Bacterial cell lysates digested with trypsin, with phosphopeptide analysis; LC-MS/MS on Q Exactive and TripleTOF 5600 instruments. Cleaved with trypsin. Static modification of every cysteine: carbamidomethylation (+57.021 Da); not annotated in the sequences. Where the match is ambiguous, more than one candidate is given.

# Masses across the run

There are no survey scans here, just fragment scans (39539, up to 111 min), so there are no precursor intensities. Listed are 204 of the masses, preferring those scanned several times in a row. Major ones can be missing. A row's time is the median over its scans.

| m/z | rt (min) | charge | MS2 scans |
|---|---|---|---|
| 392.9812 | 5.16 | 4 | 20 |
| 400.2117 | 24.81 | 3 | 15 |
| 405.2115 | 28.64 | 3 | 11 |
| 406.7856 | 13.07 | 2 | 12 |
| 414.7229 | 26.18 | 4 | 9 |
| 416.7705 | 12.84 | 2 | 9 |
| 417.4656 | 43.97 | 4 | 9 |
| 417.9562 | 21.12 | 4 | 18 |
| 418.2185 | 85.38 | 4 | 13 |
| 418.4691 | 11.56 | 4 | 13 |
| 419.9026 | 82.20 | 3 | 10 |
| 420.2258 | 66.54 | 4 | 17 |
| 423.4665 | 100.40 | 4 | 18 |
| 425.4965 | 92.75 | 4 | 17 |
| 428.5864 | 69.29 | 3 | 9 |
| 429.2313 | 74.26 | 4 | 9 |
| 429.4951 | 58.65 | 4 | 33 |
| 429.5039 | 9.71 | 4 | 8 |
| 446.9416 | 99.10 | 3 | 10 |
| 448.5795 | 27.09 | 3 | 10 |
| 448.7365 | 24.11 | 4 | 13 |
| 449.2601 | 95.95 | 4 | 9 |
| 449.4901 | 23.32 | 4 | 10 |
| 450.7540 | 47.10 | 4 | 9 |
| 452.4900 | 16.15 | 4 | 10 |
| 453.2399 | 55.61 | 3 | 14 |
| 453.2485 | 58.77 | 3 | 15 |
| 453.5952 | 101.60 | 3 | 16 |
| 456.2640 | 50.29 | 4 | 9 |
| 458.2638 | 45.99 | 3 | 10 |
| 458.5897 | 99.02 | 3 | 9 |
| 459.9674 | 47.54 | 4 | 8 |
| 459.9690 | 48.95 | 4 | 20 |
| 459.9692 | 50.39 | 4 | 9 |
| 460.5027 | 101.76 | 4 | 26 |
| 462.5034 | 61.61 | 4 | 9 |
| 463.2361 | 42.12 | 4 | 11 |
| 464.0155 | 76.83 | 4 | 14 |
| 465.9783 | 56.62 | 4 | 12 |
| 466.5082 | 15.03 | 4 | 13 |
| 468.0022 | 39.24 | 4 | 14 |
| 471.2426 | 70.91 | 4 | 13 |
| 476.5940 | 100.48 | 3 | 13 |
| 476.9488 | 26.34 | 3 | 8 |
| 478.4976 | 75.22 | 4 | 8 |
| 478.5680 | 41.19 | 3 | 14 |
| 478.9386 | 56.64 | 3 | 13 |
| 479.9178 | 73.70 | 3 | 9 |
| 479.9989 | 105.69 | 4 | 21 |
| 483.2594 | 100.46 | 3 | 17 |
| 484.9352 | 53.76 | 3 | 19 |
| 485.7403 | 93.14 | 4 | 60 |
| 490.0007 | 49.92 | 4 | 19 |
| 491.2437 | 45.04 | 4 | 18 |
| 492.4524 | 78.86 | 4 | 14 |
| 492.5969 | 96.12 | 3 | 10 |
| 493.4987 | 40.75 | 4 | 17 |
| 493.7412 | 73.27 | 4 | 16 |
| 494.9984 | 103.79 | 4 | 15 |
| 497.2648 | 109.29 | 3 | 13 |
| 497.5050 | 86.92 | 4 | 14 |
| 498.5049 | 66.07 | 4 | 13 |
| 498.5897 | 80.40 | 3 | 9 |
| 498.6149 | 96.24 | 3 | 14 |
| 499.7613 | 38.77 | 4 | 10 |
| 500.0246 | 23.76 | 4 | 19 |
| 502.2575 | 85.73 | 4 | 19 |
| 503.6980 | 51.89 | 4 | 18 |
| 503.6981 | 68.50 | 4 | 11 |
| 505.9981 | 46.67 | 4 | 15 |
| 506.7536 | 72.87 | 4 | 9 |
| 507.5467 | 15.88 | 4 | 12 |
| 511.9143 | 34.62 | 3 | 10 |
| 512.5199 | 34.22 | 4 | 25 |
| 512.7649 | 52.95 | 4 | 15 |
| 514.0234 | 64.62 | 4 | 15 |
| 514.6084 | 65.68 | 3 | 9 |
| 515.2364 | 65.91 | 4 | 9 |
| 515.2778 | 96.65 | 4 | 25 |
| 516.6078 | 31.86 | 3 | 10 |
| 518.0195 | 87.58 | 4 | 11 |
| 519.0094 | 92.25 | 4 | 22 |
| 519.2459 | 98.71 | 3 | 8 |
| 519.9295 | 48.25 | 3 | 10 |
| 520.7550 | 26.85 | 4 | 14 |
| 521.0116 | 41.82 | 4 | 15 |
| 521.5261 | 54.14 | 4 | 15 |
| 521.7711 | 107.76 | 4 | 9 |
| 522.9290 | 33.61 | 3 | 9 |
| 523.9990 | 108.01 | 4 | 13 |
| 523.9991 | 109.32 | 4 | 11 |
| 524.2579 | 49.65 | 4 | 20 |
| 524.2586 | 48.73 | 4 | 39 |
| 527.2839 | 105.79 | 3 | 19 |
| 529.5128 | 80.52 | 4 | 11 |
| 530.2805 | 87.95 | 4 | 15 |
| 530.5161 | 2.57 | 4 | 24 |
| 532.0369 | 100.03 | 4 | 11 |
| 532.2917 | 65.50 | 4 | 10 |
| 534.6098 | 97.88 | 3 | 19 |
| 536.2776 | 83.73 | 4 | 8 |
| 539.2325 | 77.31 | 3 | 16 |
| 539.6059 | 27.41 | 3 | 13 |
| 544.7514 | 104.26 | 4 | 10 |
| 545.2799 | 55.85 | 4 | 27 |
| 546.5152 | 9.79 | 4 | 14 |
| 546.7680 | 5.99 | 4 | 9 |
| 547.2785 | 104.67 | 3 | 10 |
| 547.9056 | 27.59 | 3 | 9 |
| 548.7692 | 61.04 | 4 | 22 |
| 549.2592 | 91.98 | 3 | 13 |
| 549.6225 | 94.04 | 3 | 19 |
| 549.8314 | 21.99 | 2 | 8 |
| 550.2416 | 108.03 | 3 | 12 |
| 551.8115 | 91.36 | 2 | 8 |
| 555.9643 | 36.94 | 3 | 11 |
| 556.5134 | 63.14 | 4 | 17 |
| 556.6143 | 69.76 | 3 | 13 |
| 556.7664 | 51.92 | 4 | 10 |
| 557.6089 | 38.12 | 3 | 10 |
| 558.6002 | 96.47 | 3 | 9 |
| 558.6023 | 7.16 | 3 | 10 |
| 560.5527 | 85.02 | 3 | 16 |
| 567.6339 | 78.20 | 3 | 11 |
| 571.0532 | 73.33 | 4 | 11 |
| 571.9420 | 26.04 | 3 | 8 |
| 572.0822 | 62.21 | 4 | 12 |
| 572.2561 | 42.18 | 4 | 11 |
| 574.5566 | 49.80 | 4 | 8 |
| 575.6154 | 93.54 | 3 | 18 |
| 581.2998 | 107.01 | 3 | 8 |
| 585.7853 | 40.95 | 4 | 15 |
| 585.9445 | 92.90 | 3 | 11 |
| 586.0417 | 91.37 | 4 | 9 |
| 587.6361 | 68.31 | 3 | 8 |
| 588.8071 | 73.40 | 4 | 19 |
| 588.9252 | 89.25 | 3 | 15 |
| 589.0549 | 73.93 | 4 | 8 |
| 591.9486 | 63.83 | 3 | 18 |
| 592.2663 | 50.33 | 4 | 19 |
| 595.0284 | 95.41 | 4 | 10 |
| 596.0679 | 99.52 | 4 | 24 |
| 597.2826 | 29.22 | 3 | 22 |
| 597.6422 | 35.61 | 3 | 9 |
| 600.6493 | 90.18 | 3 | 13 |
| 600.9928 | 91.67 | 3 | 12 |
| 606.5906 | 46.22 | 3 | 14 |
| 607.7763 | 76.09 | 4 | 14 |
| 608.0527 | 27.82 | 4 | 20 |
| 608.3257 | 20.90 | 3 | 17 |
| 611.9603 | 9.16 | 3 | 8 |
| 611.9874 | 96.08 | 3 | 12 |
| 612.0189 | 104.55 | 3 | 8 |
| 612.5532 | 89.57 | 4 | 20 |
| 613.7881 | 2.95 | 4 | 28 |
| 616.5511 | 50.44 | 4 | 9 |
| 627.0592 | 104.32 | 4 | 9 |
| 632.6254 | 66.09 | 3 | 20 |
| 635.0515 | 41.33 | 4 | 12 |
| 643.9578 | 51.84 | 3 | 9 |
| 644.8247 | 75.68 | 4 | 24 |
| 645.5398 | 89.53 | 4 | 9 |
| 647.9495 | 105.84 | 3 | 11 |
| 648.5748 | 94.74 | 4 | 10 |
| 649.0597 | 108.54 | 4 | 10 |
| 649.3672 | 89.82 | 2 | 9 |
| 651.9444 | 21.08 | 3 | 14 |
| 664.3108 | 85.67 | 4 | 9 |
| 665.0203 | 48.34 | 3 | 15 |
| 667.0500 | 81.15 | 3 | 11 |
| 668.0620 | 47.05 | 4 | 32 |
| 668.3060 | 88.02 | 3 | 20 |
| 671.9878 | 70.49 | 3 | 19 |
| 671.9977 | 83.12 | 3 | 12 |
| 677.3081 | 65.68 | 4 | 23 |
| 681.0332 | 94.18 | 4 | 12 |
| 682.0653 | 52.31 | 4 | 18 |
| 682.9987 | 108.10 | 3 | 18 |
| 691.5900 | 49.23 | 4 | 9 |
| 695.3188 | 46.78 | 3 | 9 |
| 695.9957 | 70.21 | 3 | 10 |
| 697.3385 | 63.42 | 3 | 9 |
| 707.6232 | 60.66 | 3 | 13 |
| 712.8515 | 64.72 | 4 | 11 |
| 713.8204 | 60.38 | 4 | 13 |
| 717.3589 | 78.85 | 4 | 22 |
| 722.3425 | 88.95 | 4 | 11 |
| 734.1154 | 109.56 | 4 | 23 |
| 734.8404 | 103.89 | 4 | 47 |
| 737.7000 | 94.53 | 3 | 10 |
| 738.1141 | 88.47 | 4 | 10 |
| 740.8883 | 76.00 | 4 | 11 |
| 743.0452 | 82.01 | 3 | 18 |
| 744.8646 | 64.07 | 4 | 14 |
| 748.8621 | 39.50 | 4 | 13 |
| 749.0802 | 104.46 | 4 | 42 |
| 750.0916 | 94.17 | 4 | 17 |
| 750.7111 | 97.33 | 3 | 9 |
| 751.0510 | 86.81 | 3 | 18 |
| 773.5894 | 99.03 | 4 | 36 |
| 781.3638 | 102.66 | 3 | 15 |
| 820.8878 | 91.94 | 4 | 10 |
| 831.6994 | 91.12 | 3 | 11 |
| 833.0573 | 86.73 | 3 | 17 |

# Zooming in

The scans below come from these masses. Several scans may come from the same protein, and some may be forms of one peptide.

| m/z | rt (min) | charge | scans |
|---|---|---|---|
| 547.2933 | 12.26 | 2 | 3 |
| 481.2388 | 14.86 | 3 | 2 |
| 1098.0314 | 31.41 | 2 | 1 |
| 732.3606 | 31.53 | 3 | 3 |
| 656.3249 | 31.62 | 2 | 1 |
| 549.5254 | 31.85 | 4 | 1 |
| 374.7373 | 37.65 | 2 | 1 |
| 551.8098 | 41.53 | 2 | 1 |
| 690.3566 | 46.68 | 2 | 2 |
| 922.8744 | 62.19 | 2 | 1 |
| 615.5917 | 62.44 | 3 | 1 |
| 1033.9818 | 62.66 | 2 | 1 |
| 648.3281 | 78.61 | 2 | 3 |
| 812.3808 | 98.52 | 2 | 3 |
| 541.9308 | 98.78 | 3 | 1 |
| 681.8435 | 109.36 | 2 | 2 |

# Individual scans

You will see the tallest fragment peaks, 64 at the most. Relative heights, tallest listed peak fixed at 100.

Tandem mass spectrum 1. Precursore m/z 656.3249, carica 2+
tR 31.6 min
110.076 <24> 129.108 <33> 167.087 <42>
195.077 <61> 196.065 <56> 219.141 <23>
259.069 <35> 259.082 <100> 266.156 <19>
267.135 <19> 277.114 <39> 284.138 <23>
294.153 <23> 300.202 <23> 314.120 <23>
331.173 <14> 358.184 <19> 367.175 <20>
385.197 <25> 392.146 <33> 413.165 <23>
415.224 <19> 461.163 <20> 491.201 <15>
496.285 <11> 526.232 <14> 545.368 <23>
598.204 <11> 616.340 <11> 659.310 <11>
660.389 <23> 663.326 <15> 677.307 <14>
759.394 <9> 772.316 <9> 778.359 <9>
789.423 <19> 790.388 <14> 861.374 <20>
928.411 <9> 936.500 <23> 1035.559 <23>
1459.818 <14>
Ranking:
* EM[Oxidation]VFEDSVIVK | 0.90
Fragment annotation: 259.069 is b2-H2O, 545.368 is y5, 660.389 is y6, 789.423 is y7, 936.500 is y8, 1035.559 is y9

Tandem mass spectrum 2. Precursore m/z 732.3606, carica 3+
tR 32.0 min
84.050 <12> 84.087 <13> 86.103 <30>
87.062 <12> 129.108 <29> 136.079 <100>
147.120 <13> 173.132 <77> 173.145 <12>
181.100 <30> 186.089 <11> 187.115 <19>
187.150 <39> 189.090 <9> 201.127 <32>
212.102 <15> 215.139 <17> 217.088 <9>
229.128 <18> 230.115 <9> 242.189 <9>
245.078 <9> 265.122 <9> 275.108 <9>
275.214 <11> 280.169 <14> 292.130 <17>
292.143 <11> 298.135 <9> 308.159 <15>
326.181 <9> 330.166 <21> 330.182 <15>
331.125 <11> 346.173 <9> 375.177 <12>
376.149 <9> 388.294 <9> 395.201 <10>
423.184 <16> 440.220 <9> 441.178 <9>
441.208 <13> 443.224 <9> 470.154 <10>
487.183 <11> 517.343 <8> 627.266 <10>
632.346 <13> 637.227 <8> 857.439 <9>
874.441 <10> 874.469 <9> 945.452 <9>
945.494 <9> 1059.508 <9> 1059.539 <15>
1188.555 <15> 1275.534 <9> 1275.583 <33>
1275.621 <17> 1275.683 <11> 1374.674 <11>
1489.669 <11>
Ranking:
* SLYQTLDVSENANQDEIKK | 0.99
Fragment annotation: 173.132 is a2, 201.127 is b2, 275.214 is y2, 308.159 is y5-NH3^2, 330.166 is int(TLD), 331.125 is int(SEN), 346.173 is b3-H2O, 388.294 is y3, 487.183 is int(NQDE), 517.343 is y4, 632.346 is y5, 857.439 is y7-NH3, 874.469 is y7, 945.494 is y8, 1059.539 is y9, 1188.555 is y10, 1275.621 is y11, 1374.674 is y12, 1489.669 is y13

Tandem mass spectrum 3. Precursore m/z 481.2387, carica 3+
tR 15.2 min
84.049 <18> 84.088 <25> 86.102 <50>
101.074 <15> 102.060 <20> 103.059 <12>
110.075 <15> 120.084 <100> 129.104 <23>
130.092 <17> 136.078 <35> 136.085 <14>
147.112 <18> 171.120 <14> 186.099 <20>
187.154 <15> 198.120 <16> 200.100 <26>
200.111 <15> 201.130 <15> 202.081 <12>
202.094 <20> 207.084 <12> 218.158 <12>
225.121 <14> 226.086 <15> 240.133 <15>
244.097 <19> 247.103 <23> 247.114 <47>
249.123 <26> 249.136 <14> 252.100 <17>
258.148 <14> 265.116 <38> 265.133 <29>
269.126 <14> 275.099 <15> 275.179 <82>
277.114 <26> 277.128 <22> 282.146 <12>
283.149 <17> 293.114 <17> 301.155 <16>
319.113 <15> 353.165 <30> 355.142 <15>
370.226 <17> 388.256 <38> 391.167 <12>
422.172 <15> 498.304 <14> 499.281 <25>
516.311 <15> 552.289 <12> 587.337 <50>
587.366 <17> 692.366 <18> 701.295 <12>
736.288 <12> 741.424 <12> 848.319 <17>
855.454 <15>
Ranking:
* EYFENATAQIGAK | 0.99
Fragment annotation: 101.074 is imm. Q, 129.104 is y1-H2O, 136.078 is imm. Y, 147.112 is y1, 201.130 is y2-NH3, 218.158 is y2, 258.148 is y3-NH3, 265.116 is a2, 275.099 is b2-H2O, 275.179 is y3, 293.114 is b2, 301.155 is int(TAQ), 388.256 is y4, 391.167 is int(FEN), 422.172 is b3-H2O, 499.281 is y5-NH3, 516.311 is y5, 587.337 is y6, 736.288 is b6-H2O, 741.424 is y8-H2O, 855.454 is y9-H2O

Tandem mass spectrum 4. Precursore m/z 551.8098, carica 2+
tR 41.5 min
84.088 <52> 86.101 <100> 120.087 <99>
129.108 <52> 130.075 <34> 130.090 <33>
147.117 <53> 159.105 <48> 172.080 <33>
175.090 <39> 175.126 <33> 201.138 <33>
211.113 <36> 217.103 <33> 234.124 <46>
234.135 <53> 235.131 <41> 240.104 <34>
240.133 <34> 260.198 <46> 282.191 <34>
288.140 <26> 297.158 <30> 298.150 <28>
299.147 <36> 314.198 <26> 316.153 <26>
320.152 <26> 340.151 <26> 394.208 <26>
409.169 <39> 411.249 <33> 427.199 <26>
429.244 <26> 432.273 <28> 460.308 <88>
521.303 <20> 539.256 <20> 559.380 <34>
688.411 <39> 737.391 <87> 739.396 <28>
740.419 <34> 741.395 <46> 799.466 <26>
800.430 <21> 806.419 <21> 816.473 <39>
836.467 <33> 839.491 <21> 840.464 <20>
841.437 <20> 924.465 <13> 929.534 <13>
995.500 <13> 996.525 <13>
Ranking:
* GNDKEVSILK | 0.90
Fragment annotation: 130.090 is y1-NH3, 147.117 is y1, 260.198 is y2, 460.308 is y4, 559.380 is y5, 688.411 is y6, 799.466 is y7-NH3

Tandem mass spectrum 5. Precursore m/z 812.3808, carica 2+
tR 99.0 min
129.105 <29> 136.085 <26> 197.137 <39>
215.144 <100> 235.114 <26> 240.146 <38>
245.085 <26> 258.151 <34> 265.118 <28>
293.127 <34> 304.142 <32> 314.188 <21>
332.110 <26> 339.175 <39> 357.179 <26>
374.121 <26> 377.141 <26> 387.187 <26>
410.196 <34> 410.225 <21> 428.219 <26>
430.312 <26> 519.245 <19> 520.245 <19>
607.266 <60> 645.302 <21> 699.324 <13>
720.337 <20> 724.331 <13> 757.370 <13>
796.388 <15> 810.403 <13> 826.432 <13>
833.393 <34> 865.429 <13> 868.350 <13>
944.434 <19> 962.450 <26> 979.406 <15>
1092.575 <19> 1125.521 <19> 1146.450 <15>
Ranking:
* EINAAYEILSDEEK | 0.99
Fragment annotation: 129.105 is y1-H2O, 215.144 is a2, 258.151 is y2-H2O, 332.110 is int(SDE), 339.175 is b3-H2O, 357.179 is b3, 374.121 is int(DEE), 387.187 is y3-H2O, 410.196 is b4-H2O, 428.219 is b4, 520.245 is y4, 607.266 is y5, 645.302 is b6-NH3, 720.337 is y6, 833.393 is y7, 944.434 is y8-H2O, 962.450 is y8, 1125.521 is y9

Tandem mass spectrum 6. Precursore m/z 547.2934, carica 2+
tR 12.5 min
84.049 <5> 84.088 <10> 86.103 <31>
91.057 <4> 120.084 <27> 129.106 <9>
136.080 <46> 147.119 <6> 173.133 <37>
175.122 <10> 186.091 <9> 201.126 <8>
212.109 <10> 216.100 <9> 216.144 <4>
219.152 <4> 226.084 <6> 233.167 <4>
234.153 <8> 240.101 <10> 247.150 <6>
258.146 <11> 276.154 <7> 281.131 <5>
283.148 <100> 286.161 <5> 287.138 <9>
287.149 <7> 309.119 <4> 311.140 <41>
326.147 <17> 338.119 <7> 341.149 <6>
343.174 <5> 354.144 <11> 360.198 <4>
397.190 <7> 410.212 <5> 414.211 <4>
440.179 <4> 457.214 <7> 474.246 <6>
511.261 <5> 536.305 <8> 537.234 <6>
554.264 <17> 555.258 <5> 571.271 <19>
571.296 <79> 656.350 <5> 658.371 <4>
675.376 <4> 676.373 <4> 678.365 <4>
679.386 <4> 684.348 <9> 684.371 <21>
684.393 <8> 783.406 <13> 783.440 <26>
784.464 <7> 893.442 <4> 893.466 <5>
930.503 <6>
Ranking:
* YFVLPNNAR | 0.99
Fragment annotation: 120.084 is imm. F, 136.080 is a1, 175.122 is y1, 186.091 is int(NA), 219.152 is int(FV-CO), 247.150 is int(FV), 283.148 is a2, 286.161 is y5^2, 311.140 is b2, 326.147 is int(PNN), 343.174 is y3-NH3, 360.198 is y3, 397.190 is int(PNNA), 410.212 is b3, 457.214 is y4-NH3, 474.246 is y4, 554.264 is y5-NH3, 555.258 is y5-NH3 13C, 571.296 is y5, 684.371 is y6, 783.440 is y7, 930.503 is y8

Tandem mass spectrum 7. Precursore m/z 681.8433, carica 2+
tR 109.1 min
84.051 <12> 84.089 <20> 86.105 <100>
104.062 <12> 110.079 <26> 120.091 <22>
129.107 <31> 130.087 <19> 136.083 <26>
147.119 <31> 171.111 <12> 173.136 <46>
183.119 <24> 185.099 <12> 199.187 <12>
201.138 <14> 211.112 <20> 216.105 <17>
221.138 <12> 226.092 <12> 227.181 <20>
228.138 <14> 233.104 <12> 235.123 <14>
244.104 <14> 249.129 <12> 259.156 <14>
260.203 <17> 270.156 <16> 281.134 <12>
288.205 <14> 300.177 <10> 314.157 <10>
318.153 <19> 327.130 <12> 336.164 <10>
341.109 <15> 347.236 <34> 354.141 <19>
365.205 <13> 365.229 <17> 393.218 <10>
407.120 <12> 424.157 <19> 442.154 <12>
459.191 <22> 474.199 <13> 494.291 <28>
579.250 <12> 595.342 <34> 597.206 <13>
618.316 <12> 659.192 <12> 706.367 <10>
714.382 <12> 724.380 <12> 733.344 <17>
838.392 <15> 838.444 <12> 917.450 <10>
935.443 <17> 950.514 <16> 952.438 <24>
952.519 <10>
Ranking:
* [Gln->pyro-Glu]-QVSINNETFSLK | 0.99
Fragment annotation: 130.087 is y1-NH3, 147.119 is y1, 183.119 is a2, 211.112 is b2, 260.203 is y2, 270.156 is a3, 347.236 is y3, 393.218 is b4-H2O, 459.191 is int(NNET), 494.291 is y4, 595.342 is y5, 706.367 is y6-H2O, 724.380 is y6, 838.444 is y7, 935.443 is y8-NH3, 952.438 is y8

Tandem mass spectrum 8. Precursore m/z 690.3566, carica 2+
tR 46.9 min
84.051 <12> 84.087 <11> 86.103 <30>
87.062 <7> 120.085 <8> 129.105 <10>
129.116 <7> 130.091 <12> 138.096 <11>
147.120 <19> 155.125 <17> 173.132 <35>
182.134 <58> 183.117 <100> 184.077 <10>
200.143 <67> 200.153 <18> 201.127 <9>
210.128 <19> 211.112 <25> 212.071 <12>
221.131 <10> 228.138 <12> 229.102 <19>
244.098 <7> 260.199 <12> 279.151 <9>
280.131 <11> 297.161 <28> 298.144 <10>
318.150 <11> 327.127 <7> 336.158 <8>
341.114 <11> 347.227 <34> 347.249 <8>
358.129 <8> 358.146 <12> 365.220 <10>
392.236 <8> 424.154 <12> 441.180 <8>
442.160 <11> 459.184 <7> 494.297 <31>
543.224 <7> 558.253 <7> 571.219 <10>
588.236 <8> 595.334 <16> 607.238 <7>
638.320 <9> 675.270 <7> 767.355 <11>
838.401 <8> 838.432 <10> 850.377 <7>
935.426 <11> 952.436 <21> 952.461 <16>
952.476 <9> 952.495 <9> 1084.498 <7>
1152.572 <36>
Against scan 7, this peptide measures about 17.03 Da heavier. Shared peaks include that scan's y2, y3, y4, y5 and y7. Shifted by that mass: that scan's b2 to 228.138.
Ranking:
* QVSINNETFSLK | 0.99
Fragment annotation: 129.105 is y1-H2O, 130.091 is y1-NH3, 200.143 is a2, 210.128 is b2-H2O, 211.112 is b2-NH3, 228.138 is b2, 260.199 is y2, 297.161 is b3-H2O, 298.144 is b3-NH3, 318.150 is int(TFS-H2O), 336.158 is int(TFS), 347.227 is y3, 459.184 is int(NNET), 494.297 is y4, 595.334 is y5, 638.320 is b6-H2O, 767.355 is b7-H2O, 838.432 is y7, 935.426 is y8-NH3, 952.476 is y8, 1152.572 is y10

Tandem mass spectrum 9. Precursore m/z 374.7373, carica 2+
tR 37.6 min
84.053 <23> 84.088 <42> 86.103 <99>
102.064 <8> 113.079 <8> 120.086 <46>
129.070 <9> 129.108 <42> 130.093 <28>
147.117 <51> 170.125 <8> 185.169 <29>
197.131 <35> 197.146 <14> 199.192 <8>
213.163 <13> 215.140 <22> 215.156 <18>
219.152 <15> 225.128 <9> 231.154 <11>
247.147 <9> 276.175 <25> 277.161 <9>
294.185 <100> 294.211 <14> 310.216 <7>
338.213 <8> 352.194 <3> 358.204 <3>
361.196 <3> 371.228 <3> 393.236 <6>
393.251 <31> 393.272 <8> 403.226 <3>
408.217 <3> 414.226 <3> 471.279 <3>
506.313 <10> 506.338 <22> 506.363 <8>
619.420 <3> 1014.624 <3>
Ranking:
* KVIGGFK | 0.99
Fragment annotation: 147.117 is y1, 219.152 is b5-H2O^2, 276.175 is y2-H2O, 277.161 is y2-NH3, 294.185 is y2, 408.217 is y4

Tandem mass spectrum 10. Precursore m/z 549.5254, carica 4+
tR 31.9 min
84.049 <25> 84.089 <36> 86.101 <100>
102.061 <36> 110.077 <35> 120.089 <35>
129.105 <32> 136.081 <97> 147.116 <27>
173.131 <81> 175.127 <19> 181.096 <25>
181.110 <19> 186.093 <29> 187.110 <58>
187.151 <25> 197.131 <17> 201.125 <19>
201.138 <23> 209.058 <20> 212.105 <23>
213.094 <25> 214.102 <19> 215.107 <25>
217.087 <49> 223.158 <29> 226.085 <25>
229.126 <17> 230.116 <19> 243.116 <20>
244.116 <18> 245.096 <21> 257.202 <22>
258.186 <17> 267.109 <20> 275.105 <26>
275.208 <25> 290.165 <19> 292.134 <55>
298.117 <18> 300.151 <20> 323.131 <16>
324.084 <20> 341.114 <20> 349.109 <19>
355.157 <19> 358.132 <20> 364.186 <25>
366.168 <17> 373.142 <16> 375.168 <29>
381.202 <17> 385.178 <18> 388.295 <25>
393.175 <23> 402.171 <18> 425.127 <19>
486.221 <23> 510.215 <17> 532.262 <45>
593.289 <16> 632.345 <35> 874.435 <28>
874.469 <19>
Same neutral mass as scan 2, at another charge and at about the same time. Shared peaks include that scan's b2, y2, y3 and y7.
Ranking:
* SLYQTLDVSENANQDEIKK | 0.90
Fragment annotation: 129.105 is y1-H2O, 147.116 is y1, 173.131 is a2, 201.125 is b2, 257.202 is y2-H2O, 258.186 is y2-NH3, 275.208 is y2, 364.186 is b3, 388.295 is y3, 593.289 is b5, 874.469 is y7

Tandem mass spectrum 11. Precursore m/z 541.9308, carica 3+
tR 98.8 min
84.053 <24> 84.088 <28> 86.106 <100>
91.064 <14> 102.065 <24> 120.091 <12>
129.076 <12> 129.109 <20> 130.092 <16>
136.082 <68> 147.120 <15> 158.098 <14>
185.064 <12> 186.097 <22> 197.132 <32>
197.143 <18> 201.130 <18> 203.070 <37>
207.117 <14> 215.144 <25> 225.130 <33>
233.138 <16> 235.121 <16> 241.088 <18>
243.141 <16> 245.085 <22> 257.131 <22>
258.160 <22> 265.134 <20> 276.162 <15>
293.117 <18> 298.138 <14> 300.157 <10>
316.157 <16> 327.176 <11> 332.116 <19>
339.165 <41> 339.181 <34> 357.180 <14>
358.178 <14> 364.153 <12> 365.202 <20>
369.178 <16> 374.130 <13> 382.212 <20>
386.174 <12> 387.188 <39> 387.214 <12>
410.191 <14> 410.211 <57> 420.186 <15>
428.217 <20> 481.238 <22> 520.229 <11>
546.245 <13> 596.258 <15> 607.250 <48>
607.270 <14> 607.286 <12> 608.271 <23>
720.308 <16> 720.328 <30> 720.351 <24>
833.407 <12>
The same neutral mass as scan 5, at another charge and at about the same time. Shared peaks include that scan's b3, b4, y6 and y7.
Ranking:
* EINAAYEILSDEEK | 0.99
Fragment annotation: 130.092 is y1-NH3, 147.120 is y1, 215.144 is a2, 225.130 is b2-H2O, 243.141 is b2, 257.131 is int(NAA), 276.162 is y2, 298.138 is int(LSD-H2O), 316.157 is int(LSD), 332.116 is int(SDE), 339.165 is b3-H2O, 357.180 is b3, 364.153 is int(AYE), 387.188 is y3-H2O, 410.211 is b4-H2O, 420.186 is int(NAAY), 428.217 is b4, 481.238 is b5-H2O, 520.229 is y4, 607.250 is y5, 720.351 is y6, 833.407 is y7

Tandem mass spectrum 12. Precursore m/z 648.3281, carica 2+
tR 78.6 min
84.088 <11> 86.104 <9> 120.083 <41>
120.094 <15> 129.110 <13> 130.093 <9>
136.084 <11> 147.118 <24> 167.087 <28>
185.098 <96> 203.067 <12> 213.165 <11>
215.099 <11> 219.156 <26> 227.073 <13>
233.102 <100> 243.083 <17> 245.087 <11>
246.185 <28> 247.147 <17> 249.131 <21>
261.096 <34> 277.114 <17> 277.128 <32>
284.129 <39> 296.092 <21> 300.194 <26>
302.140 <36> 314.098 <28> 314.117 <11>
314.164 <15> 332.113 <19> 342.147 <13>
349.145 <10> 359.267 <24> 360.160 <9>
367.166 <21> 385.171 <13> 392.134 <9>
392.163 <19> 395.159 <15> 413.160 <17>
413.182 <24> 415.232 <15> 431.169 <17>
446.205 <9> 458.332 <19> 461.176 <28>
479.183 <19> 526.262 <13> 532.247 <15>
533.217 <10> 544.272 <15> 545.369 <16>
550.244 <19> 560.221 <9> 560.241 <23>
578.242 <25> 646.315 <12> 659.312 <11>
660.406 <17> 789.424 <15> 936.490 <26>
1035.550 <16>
Compared with scan 1, the neutral mass is about 15.99 Da lighter. Shared peaks include that scan's y5, y7, y8 and y9.
Ranking:
* EMVFEDSVIVK | 0.99
Fragment annotation: 120.083 is imm. F, 147.118 is y1, 233.102 is a2, 243.083 is b2-H2O, 246.185 is y2, 261.096 is b2, 284.129 is int(DSV-H2O), 300.194 is int(SVI), 302.140 is int(DSV), 314.098 is int(EDS-H2O), 332.113 is int(EDS), 342.147 is b3-H2O, 359.267 is y3, 360.160 is b3, 458.332 is y4, 479.183 is int(FEDS), 545.369 is y5, 660.406 is y6, 789.424 is y7, 936.490 is y8, 1035.550 is y9

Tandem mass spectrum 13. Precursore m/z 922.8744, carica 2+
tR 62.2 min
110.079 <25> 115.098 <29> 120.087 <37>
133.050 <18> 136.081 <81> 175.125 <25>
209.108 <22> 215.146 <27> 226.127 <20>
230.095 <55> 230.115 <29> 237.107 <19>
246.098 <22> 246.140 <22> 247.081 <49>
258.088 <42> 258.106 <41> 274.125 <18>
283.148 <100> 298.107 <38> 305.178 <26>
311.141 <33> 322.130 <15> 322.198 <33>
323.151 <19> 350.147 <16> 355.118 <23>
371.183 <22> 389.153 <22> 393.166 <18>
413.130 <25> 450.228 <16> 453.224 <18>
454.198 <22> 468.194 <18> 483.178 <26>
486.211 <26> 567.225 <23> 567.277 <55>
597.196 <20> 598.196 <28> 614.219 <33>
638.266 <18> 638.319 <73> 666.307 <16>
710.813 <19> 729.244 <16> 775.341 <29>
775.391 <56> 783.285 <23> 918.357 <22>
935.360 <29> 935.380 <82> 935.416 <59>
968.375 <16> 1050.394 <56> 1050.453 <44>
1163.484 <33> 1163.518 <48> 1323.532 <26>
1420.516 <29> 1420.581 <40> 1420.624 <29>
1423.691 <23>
Ranking:
* YFNPCIDCHANMFR | 0.99
Fragment annotation: 136.081 is a1, 175.125 is y1, 283.148 is a2, 311.141 is b2, 322.198 is y2, 323.151 is int(HAN), 371.183 is int(PCI), 389.153 is int(CID), 393.166 is int(NMF), 413.130 is int(DCH), 453.224 is y3, 454.198 is int(HANM), 468.194 is y7^2, 483.178 is int(CHAN), 486.211 is int(PCID), 567.277 is y4, 638.319 is y5, 710.813 is y11^2, 775.391 is y6, 918.357 is y7-NH3, 935.380 is y7, 1050.453 is y8, 1163.518 is y9, 1323.532 is y10, 1420.581 is y11

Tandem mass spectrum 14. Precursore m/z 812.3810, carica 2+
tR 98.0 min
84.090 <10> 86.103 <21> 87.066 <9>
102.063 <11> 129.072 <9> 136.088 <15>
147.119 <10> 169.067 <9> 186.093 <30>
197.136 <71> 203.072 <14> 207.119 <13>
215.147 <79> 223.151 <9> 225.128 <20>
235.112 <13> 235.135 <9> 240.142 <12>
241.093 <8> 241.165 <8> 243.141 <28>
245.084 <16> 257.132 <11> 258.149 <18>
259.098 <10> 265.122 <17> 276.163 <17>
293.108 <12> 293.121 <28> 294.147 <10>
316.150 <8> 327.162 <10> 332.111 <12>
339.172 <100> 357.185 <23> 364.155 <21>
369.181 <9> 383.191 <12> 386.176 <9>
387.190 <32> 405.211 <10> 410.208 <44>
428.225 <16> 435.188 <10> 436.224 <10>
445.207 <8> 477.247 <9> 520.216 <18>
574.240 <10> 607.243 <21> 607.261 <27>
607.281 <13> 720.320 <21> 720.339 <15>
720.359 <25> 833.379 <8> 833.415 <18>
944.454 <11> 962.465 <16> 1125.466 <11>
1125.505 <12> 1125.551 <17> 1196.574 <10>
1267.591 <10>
Same precursor as scan 5. Shared peaks include that scan's b3, b4, y5, y6 and y8.
Ranking:
* EINAAYEILSDEEK | 0.99
Fragment annotation: 147.119 is y1, 215.147 is a2, 225.128 is b2-H2O, 235.112 is int(AY), 243.141 is b2, 258.149 is y2-H2O, 259.098 is int(EE), 276.163 is y2, 316.150 is int(LSD), 332.111 is int(SDE), 339.172 is b3-H2O, 357.185 is b3, 364.155 is int(AYE), 387.190 is y3-H2O, 405.211 is y3, 410.208 is b4-H2O, 428.225 is b4, 435.188 is int(AAYE), 520.216 is y4, 607.261 is y5, 720.339 is y6, 833.415 is y7, 944.454 is y8-H2O, 962.465 is y8, 1125.551 is y9, 1196.574 is y10, 1267.591 is y11

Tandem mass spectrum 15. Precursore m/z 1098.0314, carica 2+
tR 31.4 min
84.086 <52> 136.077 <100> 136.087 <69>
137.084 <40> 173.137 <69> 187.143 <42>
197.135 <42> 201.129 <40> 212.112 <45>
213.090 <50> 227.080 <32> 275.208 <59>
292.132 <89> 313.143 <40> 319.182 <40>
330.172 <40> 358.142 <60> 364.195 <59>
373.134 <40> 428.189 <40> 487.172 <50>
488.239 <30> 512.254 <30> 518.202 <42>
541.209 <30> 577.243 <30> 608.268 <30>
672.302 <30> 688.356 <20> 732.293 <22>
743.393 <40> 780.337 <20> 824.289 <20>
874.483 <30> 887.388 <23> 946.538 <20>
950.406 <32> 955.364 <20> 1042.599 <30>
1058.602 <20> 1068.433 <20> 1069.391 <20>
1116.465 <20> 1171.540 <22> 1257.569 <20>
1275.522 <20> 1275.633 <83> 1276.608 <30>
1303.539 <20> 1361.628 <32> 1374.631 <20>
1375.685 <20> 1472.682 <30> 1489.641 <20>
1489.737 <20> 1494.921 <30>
Same neutral mass as scan 2, at another charge. The peaks in common include scan 2's b2, y2, y7 and y11.
Ranking:
* SLYQTLDVSENANQDEIKK | 0.90
Fragment annotation: 136.077 is imm. Y, 173.137 is a2, 201.129 is b2, 275.208 is y2, 330.172 is int(TLD), 358.142 is int(NQD), 364.195 is b3, 428.189 is int(NANQ), 688.356 is b6-H2O, 743.393 is y6-NH3, 874.483 is y7, 1171.540 is y10-NH3, 1275.633 is y11, 1472.682 is y13-NH3, 1489.737 is y13

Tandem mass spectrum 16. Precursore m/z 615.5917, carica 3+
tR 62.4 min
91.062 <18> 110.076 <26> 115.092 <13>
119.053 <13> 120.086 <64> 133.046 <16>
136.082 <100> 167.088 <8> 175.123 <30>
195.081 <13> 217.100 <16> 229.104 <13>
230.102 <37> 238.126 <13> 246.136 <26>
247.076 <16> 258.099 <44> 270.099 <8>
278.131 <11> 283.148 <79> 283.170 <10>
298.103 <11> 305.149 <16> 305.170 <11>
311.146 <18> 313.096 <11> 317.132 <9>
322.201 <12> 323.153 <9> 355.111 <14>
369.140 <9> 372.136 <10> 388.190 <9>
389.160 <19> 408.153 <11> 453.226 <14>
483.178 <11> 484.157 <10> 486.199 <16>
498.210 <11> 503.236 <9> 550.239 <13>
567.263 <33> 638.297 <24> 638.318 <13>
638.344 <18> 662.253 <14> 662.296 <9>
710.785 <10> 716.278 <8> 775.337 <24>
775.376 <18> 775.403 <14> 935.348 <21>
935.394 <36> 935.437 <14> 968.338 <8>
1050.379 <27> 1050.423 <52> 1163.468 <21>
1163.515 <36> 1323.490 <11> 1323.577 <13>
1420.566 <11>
Same neutral mass as scan 13, at another charge and at about the same time. The peaks in common include that scan's y1, y3, y4, y5, y6, y7, y9 and y11.
Ranking:
* YFNPCIDCHANMFR | 0.99
Fragment annotation: 133.046 is imm. C(cam), 175.123 is y1, 283.148 is a2, 305.170 is y2-NH3, 311.146 is b2, 317.132 is int(ANM), 369.140 is int(CHA), 372.136 is int(NPC), 388.190 is y6^2, 408.153 is b3-NH3, 453.226 is y3, 483.178 is int(CHAN), 484.157 is int(DCHA), 486.199 is int(PCID), 550.239 is y4-NH3, 567.263 is y4, 638.318 is y5, 662.253 is y10^2, 710.785 is y11^2, 775.376 is y6, 935.394 is y7, 1050.423 is y8, 1163.515 is y9, 1323.577 is y10, 1420.566 is y11

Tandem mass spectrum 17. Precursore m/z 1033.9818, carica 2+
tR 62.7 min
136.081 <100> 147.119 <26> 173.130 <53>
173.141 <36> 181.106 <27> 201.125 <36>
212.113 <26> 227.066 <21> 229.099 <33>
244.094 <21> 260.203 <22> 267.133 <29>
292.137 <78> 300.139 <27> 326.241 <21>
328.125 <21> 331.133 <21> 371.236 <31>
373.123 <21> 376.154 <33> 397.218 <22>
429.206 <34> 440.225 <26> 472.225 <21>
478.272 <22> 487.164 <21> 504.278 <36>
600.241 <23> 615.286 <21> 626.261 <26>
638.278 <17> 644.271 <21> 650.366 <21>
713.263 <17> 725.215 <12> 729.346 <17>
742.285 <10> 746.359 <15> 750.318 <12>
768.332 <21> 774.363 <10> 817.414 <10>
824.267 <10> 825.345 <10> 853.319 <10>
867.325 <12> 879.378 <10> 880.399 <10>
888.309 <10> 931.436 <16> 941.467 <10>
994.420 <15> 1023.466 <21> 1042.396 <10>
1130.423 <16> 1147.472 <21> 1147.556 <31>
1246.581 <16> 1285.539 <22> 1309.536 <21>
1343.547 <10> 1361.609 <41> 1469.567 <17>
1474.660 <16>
Against scan 15, this peptide measures about 128.10 Da lighter. The peaks in common include scan 15's b2. Moved by the same mass: that scan's y11 to 1147.556 (y10 here), y13 to 1361.609 (y12 here).
Ranking:
* SLYQTLDVSENANQDEIK | 0.99
Fragment annotation: 173.130 is a2, 201.125 is b2, 260.203 is y2, 371.236 is y3-H2O, 504.278 is y4, 615.286 is y5-NH3, 729.346 is y6-NH3, 746.359 is y6, 817.414 is y7, 931.436 is y8, 1147.556 is y10, 1246.581 is y11, 1361.609 is y12, 1474.660 is y13

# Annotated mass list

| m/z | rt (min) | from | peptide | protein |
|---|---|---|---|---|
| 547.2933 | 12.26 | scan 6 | YFVLPNNAR | tRNA (5-methylaminomethyl-2-thiouridylate)-methyltransferase (A0A6F8EMU0) |
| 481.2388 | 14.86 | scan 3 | EYFENATAQIGAK | tRNA (5-methylaminomethyl-2-thiouridylate)-methyltransferase (A0A6F8EMU0) |
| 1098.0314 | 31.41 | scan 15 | SLYQTLDVSENANQDEIKK | DnaJ domain-containing protein (A0ABD7CBY8) |
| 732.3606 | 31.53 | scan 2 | SLYQTLDVSENANQDEIKK | DnaJ domain-containing protein (A0ABD7CBY8) |
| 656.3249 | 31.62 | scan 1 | EM[Oxidation]VFEDSVIVK | tRNA (5-methylaminomethyl-2-thiouridylate)-methyltransferase (A0A6F8EMU0) |
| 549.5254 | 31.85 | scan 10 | SLYQTLDVSENANQDEIKK | DnaJ domain-containing protein (A0ABD7CBY8) |
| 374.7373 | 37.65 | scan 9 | KVIGGFK | Site-specific DNA-methyltransferase (A0A7K1NZB4) |
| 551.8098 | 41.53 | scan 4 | GNDKEVSILK | a variant or close relative of Site-specific DNA-methyltransferase (A0A7K1NZB4) |
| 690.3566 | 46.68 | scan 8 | QVSINNETFSLK | DnaJ domain-containing protein (A0ABD7CBY8) |
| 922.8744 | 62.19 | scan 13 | YFNPCIDCHANMFR | tRNA (5-methylaminomethyl-2-thiouridylate)-methyltransferase (A0A6F8EMU0) |
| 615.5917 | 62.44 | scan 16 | YFNPCIDCHANMFR | tRNA (5-methylaminomethyl-2-thiouridylate)-methyltransferase (A0A6F8EMU0) |
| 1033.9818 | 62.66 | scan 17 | SLYQTLDVSENANQDEIK | DnaJ domain-containing protein (A0ABD7CBY8) |
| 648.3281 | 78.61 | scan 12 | EMVFEDSVIVK | tRNA (5-methylaminomethyl-2-thiouridylate)-methyltransferase (A0A6F8EMU0) |
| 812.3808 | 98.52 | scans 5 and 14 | EINAAYEILSDEEK | DnaJ domain-containing protein (A0ABD7CBY8) |
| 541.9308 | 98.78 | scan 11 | EINAAYEILSDEEK | DnaJ domain-containing protein (A0ABD7CBY8) |
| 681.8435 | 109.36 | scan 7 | [Gln->pyro-Glu]-QVSINNETFSLK | DnaJ domain-containing protein (A0ABD7CBY8) |

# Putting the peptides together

- Scans 1, 3, 6, 12, 13 and 16: 4 peptides of tRNA (5-methylaminomethyl-2-thiouridylate)-methyltransferase (A0A6F8EMU0). These scans cover residues 47-59, 84-97, 240-250 and 254-262 of its 350 residues.
- Scans 2, 5, 7, 8, 10, 11, 14, 15 and 17: 4 peptides of DnaJ domain-containing protein (HGK51_02150, A0ABD7CBY8). These scans cover residues 4-22, 47-60 and 147-158 of its 288 residues.
- Scans 4 and 9: 2 peptides of Site-specific DNA-methyltransferase (F7218_02225, A0A7K1NZB4) or of its close relatives.